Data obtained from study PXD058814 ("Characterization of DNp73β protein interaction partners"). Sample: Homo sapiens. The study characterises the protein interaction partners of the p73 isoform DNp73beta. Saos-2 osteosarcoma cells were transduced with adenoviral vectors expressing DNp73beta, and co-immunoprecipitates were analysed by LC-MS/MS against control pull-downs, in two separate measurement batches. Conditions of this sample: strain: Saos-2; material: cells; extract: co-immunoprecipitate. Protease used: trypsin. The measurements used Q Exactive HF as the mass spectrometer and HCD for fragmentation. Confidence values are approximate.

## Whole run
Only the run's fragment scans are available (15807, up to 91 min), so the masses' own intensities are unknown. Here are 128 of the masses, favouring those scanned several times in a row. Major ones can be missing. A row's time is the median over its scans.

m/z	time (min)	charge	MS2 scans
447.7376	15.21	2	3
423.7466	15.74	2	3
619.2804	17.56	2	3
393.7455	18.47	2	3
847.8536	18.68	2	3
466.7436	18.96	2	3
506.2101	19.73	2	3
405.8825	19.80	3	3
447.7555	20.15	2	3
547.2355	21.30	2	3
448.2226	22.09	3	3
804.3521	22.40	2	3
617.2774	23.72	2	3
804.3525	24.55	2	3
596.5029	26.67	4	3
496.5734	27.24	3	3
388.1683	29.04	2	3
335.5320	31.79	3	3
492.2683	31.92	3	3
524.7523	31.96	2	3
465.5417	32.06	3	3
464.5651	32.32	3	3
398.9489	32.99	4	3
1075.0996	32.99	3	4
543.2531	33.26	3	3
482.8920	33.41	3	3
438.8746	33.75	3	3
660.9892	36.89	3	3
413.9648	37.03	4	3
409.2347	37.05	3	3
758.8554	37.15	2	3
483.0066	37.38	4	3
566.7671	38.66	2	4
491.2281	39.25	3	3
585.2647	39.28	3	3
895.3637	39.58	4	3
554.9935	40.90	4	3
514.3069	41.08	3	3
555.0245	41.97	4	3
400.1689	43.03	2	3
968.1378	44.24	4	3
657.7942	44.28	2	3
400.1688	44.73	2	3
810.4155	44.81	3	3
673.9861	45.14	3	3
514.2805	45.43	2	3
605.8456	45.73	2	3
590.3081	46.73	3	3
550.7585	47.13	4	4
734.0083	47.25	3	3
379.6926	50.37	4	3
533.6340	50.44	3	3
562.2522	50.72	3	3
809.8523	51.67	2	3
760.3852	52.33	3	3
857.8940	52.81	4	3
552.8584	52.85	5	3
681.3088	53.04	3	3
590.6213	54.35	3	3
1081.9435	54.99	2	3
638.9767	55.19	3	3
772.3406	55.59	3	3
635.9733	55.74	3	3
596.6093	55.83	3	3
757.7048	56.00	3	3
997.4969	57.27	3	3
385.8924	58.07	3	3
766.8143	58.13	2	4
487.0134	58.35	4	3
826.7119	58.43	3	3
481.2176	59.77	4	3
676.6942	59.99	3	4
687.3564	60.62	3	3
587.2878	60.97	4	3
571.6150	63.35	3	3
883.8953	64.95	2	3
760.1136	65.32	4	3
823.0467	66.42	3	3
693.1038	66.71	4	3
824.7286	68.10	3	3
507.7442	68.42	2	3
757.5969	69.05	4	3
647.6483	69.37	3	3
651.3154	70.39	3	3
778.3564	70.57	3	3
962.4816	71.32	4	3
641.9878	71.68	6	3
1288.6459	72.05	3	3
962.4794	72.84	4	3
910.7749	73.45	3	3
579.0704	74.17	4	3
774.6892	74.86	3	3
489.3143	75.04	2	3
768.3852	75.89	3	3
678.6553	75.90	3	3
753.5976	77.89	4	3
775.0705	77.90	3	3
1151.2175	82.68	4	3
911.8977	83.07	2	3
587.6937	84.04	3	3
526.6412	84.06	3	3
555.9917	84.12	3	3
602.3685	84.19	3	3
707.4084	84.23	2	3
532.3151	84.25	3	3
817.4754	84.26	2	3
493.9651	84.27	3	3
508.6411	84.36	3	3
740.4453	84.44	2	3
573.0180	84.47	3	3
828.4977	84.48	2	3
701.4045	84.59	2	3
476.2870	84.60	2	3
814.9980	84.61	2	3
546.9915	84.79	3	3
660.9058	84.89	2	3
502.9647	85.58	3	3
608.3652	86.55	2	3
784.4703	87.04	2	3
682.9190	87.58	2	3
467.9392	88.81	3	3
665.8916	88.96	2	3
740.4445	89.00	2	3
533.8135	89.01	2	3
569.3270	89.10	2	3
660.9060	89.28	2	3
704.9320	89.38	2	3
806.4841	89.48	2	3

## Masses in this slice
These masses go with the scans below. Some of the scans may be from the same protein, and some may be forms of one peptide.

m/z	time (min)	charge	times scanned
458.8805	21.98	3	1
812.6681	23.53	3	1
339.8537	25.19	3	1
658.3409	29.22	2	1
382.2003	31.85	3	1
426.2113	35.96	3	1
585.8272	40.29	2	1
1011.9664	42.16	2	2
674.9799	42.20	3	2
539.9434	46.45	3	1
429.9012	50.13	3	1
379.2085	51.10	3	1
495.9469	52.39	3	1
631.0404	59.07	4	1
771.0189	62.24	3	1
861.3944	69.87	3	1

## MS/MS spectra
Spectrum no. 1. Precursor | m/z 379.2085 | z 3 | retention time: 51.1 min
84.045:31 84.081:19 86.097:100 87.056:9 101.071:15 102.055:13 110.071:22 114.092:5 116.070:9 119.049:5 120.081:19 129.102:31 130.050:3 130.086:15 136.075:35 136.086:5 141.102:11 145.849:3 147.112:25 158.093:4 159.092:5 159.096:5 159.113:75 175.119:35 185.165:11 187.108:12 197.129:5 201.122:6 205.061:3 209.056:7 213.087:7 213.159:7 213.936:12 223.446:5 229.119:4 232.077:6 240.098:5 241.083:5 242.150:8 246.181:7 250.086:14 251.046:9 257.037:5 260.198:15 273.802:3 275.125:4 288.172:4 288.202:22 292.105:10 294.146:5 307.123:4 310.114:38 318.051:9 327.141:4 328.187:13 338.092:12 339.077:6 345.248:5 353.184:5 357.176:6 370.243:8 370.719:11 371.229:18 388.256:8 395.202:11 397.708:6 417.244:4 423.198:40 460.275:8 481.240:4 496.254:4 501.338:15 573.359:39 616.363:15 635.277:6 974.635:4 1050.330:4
Fragment assignments: Imm-L/I (86.10); b4 (423.20); b3 (310.11); Imm-Q-NH3 (84.05); y1-H2O (129.10); y1 (147.11); Imm-H (110.07); Imm-K-NH3 (84.08); y3-NH3 (371.23); y5 (616.36); y2 (260.20); y1-NH3 (130.09); y4 (501.34); Imm-Q (101.07); a4 (395.20); b3-H2O (292.11); y3-H2O (370.24); y3 (388.26); internal DIQ (357.18); b6 (635.28)
Call: HGDLPDIQIK
Chance of being right: 99%
Source protein: DNA-dependent protein kinase catalytic subunit (PRKDC, P78527)

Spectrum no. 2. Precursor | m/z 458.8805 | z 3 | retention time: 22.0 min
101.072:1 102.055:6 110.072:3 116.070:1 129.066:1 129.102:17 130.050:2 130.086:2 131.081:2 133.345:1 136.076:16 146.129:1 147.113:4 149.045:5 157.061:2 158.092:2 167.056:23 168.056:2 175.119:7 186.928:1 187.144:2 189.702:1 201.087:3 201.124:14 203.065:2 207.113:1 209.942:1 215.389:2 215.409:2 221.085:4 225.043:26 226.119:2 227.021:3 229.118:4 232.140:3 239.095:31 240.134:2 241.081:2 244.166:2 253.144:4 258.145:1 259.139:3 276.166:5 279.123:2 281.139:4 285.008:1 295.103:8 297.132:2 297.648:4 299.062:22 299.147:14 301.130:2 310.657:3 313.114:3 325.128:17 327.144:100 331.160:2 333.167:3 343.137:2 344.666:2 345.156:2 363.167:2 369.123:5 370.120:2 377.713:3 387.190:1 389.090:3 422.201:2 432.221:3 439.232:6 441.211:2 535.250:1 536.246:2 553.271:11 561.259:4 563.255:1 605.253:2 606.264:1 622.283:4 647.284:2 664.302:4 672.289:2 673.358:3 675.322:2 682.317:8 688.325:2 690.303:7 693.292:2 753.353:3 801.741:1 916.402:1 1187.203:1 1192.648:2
Fragment assignments: Imm-Y (136.08); y4 (553.27); y5 (682.32); y1 (175.12); y3 (439.23); Imm-E (102.06); y2 (276.17); y5-H2O (664.30); b5 (622.28); y2-NH3 (259.14); y6 (753.35); b5-NH3 (605.25); y4-NH3 (536.25); b2 (203.07); y1-NH3 (158.09); y3-NH3 (422.20); b4-H2O (441.21); b3 (331.16); Imm-Q (101.07)
Call: SDKQYAENYTR
Chance of being right: 99%
Source protein: Leucine-rich repeat flightless-interacting protein 2 (LRRFIP2, Q9Y608)

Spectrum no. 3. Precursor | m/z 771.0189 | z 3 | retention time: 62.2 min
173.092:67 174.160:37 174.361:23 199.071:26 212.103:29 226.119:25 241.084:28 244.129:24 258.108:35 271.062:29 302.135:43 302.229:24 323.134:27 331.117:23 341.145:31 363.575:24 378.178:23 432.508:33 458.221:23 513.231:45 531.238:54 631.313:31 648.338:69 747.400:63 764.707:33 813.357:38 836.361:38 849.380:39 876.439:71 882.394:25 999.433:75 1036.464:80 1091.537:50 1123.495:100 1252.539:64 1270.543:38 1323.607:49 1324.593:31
Fragment assignments: y9 (1123.50); y8 (1036.46); y7 (876.44); y5 (648.34); b2 (173.09); y10 (1252.54); y6 (747.40); b6 (531.24); y11 (1323.61); b6-H2O (513.23); b3 (302.14); internal EQ (258.11); y5-NH3 (631.31); y15-NH3++ (882.39); internal VEQT (458.22)
Call: ATEASAVEQTAESC(+57.02)EVQEMLK
Chance of being right: 99%
Source protein: Cytospin-B (SPECC1, Q5M775)

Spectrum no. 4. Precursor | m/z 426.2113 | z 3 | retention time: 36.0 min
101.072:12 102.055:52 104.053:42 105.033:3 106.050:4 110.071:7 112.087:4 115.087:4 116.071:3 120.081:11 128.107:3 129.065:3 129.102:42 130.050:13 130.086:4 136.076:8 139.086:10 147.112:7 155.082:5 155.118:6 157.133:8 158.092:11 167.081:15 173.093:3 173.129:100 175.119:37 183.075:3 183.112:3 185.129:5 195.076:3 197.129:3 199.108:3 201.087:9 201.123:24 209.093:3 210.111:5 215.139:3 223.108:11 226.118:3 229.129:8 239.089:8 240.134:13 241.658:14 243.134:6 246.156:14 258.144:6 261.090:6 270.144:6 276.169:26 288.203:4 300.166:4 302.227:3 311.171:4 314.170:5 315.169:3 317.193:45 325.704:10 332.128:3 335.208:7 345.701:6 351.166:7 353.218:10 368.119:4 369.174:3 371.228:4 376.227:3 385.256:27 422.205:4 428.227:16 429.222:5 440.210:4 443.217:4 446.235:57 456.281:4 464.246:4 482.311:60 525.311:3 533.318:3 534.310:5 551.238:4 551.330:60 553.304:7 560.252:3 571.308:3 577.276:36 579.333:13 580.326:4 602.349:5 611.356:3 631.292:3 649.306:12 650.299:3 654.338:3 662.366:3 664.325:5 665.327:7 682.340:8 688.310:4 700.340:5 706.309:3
Fragment assignments: y4 (446.24); a1 (102.06); y3 (317.19); Imm-M (104.05); y1 (175.12); y5 (577.28); y4-H2O (428.23); y2 (246.16); b2-H2O (240.13); y1-NH3 (158.09); b3-H2O (353.22); b6-H2O (682.34); y2-NH3 (229.13); b2 (258.14); internal LEA (314.17); Imm-R-NH3 (112.09); b3 (371.23); y3-NH3 (300.17); y6-H2O (688.31); internal AEM (332.13); b5 (571.31); y5-NH3 (560.25)
Call: EKLEAEMEAAR
Chance of being right: 99%
Source protein: Paraspeckle component 1 (PSPC1, Q8WXF1)

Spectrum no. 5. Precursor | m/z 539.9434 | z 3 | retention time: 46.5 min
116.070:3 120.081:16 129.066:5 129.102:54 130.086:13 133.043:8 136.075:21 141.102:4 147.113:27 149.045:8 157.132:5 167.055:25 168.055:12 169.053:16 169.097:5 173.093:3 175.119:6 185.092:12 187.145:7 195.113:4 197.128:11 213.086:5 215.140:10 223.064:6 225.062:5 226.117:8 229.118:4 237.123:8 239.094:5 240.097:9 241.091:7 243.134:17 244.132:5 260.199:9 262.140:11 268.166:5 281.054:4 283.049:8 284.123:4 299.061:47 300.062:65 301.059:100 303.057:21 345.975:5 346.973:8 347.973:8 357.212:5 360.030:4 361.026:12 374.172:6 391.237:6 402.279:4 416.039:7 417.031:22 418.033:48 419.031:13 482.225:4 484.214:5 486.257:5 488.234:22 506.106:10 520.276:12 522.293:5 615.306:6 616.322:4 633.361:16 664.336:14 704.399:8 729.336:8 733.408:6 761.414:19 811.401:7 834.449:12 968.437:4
Fragment assignments: y1-H2O (129.10); y1 (147.11); y7 (761.41); y5 (633.36); y1-NH3 (130.09); y4 (520.28); y2 (260.20); b6 (729.34); y6 (704.40); b5 (615.31); y3 (391.24); b3 (357.21); b4 (486.26); b9-NH3 (968.44)
Call: KVEEENQGALEMIK
Chance of being right: 90%
Source protein: Cytospin-B (SPECC1, Q5M775)

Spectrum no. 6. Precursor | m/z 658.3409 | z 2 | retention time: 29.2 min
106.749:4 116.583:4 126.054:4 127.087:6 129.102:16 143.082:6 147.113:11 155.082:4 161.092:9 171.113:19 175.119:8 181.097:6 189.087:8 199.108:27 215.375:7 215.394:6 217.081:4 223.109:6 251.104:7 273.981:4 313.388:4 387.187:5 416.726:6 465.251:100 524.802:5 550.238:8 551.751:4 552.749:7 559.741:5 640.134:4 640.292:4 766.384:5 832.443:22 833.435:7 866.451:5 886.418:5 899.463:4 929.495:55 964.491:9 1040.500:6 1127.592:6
Fragment assignments: y9++ (465.25); y9 (929.50); internal PT (199.11); y8 (832.44); internal PT-CO (171.11); y1-H2O (129.10); y1 (147.11); a2 (161.09); b2 (189.09); internal PT-H2O (181.10); y11 (1127.59); y8++ (416.73); b4 (387.19); internal ES (217.08)
Call: TSPTPPESATTVK
Chance of being right: 90%
Source protein: Cytospin-B (SPECC1, Q5M775)

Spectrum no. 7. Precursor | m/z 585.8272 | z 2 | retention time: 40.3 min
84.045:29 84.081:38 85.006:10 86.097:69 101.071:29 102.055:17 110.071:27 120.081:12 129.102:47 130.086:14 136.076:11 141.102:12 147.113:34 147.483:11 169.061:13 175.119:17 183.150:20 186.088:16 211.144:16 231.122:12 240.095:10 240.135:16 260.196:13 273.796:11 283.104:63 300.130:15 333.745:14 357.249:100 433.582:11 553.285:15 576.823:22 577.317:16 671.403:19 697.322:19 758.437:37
Fragment assignments: y3 (357.25); Imm-L/I (86.10); b3-NH3 (283.10); y1-H2O (129.10); Imm-K-NH3 (84.08); y7 (758.44); y1 (147.11); a1 (101.07); Imm-Q-NH3 (84.05); prec-H2O++ (576.82); internal PL-CO (183.15); y6 (671.40); b7-H2O (697.32); b2 (186.09); prec-NH3++ (577.32); internal PL (211.14); b3 (300.13); y1-NH3 (130.09); y2 (260.20); b2-NH3 (169.06)
Call: QGNLSSQVPLK
Chance of being right: 99%
Source protein: DNA-dependent protein kinase catalytic subunit (PRKDC, P78527)

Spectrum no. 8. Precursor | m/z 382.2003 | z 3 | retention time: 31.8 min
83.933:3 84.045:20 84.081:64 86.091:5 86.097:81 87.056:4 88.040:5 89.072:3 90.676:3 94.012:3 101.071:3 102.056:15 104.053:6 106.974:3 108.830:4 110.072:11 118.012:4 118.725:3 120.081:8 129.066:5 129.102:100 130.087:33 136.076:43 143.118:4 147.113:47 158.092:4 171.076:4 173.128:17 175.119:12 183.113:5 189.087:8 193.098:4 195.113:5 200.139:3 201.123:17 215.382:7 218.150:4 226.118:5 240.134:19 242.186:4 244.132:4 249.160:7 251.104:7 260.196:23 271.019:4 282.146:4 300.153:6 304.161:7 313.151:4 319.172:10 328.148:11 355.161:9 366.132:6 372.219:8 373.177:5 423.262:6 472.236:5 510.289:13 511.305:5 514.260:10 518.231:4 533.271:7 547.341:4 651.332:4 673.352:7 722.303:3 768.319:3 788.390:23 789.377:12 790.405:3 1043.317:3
Fragment assignments: y1-H2O (129.10); Imm-L/I (86.10); Imm-K-NH3 (84.08); y1 (147.11); Imm-Y (136.08); y1-NH3 (130.09); y6 (788.39); y2 (260.20); Imm-E-H2O (84.05); a2 (201.12); Imm-E (102.06); y4 (510.29); y8-H2O++ (514.26); y5 (673.35); y3 (423.26); Imm-D (88.04); b4 (472.24); y2-H2O (242.19)
Call: VEKDYSYLK
Chance of being right: 99%
Source protein: Cytospin-B (SPECC1, Q5M775)

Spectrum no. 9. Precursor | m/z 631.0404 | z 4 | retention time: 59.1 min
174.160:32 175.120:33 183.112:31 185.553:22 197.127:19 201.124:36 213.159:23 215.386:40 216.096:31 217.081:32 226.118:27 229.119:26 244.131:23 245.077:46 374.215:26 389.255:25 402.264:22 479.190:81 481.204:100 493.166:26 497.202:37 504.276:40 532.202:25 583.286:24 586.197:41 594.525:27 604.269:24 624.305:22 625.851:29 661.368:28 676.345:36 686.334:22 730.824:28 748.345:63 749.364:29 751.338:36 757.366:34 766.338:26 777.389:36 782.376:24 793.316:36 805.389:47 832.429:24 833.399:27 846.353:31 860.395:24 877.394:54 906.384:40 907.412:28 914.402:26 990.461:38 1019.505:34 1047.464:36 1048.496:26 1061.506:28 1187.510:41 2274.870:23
Fragment assignments: y6 (748.35); y7 (877.39); y4 (504.28); y8 (990.46); b7 (846.35); y9 (1061.51); b12++ (730.82); b13++ (766.34); y3 (389.26); y4-NH3++ (244.13)
Call: FPDEDEILEKDEALEDEDNKK
Chance of being right: 90%
Source protein: Eukaryotic translation initiation factor 2 subunit 2 (EIF2S2, P20042)

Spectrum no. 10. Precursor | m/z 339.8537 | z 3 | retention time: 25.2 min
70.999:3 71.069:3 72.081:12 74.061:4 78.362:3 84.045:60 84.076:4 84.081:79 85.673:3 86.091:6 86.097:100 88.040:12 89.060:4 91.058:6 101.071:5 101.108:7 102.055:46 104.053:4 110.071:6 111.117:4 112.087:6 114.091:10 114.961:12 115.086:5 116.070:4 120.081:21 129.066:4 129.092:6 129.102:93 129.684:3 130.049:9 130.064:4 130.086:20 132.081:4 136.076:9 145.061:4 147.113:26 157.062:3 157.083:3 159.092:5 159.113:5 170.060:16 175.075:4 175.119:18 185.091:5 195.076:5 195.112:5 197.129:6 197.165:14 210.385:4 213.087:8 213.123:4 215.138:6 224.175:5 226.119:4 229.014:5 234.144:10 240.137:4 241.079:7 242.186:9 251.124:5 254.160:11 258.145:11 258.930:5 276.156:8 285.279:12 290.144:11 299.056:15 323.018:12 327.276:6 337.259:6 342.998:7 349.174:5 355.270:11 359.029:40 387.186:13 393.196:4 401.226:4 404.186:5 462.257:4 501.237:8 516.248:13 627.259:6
Fragment assignments: Imm-L/I (86.10); y1-H2O (129.10); Imm-K-NH3 (84.08); Imm-E-H2O (84.05); Imm-E (102.06); y1 (147.11); y1-NH3 (130.09); y3-H2O (387.19); y2-H2O (258.15); b3 (355.27); b4-NH3++ (234.14); b2 (242.19); y2 (276.16); a1 (101.11); b3-H2O (337.26); a3 (327.28); b2-H2O (224.18); y1++ (74.06)
Call: KLLEEEEK
Chance of being right: 80%
Source protein: Cytospin-B (SPECC1, Q5M775) (or a close relative), if the peptide is right

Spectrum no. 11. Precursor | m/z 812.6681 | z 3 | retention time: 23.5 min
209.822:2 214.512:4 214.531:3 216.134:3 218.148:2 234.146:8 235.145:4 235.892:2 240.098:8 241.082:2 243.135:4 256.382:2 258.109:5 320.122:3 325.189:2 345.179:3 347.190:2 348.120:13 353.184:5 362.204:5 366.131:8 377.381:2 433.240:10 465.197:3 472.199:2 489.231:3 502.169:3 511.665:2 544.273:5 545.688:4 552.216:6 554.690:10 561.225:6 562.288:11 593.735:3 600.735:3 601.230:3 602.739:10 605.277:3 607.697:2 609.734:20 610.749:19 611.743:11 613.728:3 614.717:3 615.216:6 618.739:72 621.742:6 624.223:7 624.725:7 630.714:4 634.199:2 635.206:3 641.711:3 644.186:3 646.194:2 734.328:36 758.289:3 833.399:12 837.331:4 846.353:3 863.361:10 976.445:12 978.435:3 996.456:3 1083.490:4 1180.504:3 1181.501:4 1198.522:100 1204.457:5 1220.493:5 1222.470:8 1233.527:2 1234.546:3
Fragment assignments: no ion series assigned
Call: unknown

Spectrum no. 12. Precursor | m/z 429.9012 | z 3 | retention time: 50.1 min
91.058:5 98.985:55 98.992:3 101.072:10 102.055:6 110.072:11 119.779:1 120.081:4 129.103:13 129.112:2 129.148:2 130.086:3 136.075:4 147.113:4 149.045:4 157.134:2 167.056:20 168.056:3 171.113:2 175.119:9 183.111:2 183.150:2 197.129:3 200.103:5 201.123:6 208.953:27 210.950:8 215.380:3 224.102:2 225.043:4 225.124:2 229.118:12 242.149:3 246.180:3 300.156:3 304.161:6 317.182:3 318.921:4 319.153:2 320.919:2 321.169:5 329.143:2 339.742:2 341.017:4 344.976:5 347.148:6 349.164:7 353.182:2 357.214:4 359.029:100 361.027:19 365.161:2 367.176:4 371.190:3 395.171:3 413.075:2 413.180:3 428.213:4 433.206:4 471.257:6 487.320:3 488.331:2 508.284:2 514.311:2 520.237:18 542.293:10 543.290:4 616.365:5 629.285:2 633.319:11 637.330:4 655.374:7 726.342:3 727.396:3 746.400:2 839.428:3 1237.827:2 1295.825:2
Fragment assignments: y4 (520.24); y5 (633.32); b6 (542.29); y1 (175.12); b7 (655.37); y2 (304.16); Imm-E (102.06); b5 (471.26); y3 (433.21); y6 (746.40); Imm-R (129.11)
Call: KGDGIALLSEER
Chance of being right: 90%
Source protein: SH3 domain-binding protein 4 (SH3BP4, Q9P0V3)
Probably co-isolated: VEAQLQELQVK [z=3] - y1 (147.11); b2 (229.12); y2 (246.18); b3 (300.16); b4 (428.21); y4 (487.32); y5 (616.37)

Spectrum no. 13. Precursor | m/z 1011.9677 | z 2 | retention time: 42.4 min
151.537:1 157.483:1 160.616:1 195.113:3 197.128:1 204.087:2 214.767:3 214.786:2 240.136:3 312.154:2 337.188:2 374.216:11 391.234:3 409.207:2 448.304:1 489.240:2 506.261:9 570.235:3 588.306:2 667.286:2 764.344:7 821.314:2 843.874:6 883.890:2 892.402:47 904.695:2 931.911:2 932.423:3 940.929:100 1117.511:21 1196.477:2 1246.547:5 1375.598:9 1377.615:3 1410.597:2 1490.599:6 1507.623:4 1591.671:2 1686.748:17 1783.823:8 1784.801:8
Fragment assignments: y18++ (940.93); y17++ (892.40); y11 (1117.51); y16 (1686.75); y4 (374.22); internal PPPVD (506.26); y13 (1375.60); y17 (1783.82); y16++ (843.87); y14 (1490.60); y12 (1246.55); internal PP (195.11); internal PPPV (391.23); y18-NH3++ (932.42); b3 (240.14); internal PPVD (409.21); internal PVD (312.15); y5 (489.24); b4 (337.19); y6 (588.31); y17-NH3++ (883.89); y18-H2O++ (931.91); internal PV (197.13)
Call: AAPPPVDEEPESSEVDAAGR
Chance of being right: 99%
Source protein: Cytospin-B (SPECC1, Q5M775)

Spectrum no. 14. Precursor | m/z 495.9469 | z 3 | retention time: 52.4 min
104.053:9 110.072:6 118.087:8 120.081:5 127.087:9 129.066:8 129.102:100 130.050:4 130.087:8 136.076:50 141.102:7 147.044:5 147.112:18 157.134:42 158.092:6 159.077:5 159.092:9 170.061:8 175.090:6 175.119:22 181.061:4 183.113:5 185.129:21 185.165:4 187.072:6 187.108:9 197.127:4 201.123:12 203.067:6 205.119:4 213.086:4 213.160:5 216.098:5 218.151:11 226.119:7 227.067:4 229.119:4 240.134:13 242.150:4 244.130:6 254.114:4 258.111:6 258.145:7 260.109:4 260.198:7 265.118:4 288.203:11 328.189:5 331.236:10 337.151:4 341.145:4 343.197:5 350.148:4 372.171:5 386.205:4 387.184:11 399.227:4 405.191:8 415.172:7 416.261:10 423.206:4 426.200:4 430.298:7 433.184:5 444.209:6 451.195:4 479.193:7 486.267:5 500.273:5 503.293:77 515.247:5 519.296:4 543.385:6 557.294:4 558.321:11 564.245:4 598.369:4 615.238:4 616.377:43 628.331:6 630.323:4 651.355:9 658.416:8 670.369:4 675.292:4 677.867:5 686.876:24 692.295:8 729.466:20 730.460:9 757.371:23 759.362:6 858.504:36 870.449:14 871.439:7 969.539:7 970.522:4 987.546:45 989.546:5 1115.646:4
Fragment assignments: y4 (503.29); y8 (987.55); y5 (616.38); a2 (157.13); y7 (858.50); y12++ (686.88); b7 (757.37); y1 (175.12); b2 (185.13); y6 (729.47); b8 (870.45); internal EK-H2O (240.13); internal LS (201.12); y2 (288.20); y9++ (558.32); y3 (416.26); y11++ (651.36); internal AG (129.07); y8-H2O (969.54); internal EK (258.15); internal GEKE (444.21); y1-NH3 (158.09); internal GE (187.07); b6 (628.33); y4-NH3 (486.27); internal KEEL (500.27); internal SQ (216.10); internal LS-H2O (183.11); internal GE-CO (159.08); y12-H2O++ (677.87); internal AGEK (386.21); b3 (242.15); y8-NH3 (970.52); y5-H2O (598.37); y9 (1115.65)
Call: LAGEKEELLSQIR
Chance of being right: 99%
Source protein: Leucine-rich repeat flightless-interacting protein 2 (LRRFIP2, Q9Y608)

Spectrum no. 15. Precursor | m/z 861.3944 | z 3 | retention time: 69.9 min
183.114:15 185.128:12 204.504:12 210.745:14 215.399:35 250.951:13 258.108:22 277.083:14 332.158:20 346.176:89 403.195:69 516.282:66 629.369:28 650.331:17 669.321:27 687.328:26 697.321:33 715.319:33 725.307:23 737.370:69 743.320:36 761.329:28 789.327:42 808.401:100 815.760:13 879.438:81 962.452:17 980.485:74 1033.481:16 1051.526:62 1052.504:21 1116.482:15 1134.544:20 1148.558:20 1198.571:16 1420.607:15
Fragment assignments: no ion series assigned
Call: no confident match

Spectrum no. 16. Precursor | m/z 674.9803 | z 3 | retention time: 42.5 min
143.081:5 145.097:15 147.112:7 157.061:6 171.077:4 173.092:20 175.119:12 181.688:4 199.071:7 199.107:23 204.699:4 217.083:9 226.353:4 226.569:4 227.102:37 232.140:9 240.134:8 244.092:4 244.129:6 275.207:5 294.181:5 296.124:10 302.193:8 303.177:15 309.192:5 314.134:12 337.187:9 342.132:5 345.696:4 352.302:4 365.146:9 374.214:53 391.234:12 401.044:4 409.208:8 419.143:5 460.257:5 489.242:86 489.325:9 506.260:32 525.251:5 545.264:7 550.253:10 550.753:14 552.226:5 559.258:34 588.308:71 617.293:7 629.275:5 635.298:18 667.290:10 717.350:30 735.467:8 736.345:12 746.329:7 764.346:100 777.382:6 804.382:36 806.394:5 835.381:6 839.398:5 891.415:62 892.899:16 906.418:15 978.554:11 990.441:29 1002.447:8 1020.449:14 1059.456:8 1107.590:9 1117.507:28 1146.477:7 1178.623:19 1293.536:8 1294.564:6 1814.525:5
The same neutral mass as scan 13, in a different charge state and at about the same time. Recurring here: that scan's b3, b4, y4, y5, y6 and y11.
Fragment assignments: y5 (489.24); y6 (588.31); y9 (891.42); y4 (374.21); internal EP (227.10); y8 (804.38); y11++ (559.26); internal PPPVD (506.26); y7 (717.35); y11 (1117.51); internal EP-CO (199.11); internal PPPVDE (635.30); y3 (303.18); b9 (906.42); y10 (1020.45); y11-H2O++ iso1 (550.75); internal PPPV (391.23); internal PES (314.13); y1 (175.12); y11-H2O++ (550.25); internal PES-H2O (296.12); internal PPVDEE (667.29); internal ES (217.08); b4 (337.19); y2 (232.14); y10-H2O (1002.45); b3 (240.13); internal PPVD (409.21); internal ES-H2O (199.07); b8 (777.38); internal PESSEV (629.28); b2 (143.08); a4 (309.19); internal PPV (294.18)
Call: AAPPPVDEEPESSEVDAAGR
Chance of being right: 99%
Source protein: Cytospin-B (SPECC1, Q5M775)

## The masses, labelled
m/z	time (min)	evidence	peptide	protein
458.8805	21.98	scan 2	SDKQYAENYTR	LRRFIP2
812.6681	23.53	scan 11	no label	-
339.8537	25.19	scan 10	KLLEEEEK (uncertain)	SPECC1 (or a close relative), if the peptide is right
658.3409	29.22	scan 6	TSPTPPESATTVK	SPECC1
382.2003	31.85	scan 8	VEKDYSYLK	SPECC1
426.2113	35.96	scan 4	EKLEAEMEAAR	PSPC1
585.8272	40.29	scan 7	QGNLSSQVPLK	PRKDC
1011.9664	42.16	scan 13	AAPPPVDEEPESSEVDAAGR	SPECC1
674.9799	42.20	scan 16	AAPPPVDEEPESSEVDAAGR	SPECC1
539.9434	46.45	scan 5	KVEEENQGALEMIK	SPECC1
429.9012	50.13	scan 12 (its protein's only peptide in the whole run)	KGDGIALLSEER	SH3BP4 (rests on one peptide)
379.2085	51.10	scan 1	HGDLPDIQIK	PRKDC
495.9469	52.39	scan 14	LAGEKEELLSQIR	LRRFIP2
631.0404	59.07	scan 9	FPDEDEILEKDEALEDEDNKK	EIF2S2
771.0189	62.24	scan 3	ATEASAVEQTAESC(+57.02)EVQEMLK	SPECC1
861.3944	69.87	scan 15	no label	-

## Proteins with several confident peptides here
- Scans 1 and 7: 2 peptides of DNA-dependent protein kinase catalytic subunit (PRKDC, P78527). These scans cover residues 2777-2786 and 3148-3158 of its 4128 residues.
- Scans 2 and 14: 2 peptides of Leucine-rich repeat flightless-interacting protein 2 (LRRFIP2, Q9Y608). These scans cover residues 296-306 and 573-585 of its 721 residues.
- Scans 3, 5, 6, 8, 13 and 16: 5 peptides of Cytospin-B (SPECC1, Q5M775). These scans cover residues 497-510, 565-585, 622-630, 781-800 and 809-821 of its 1068 residues. Scan 10 may belong here too.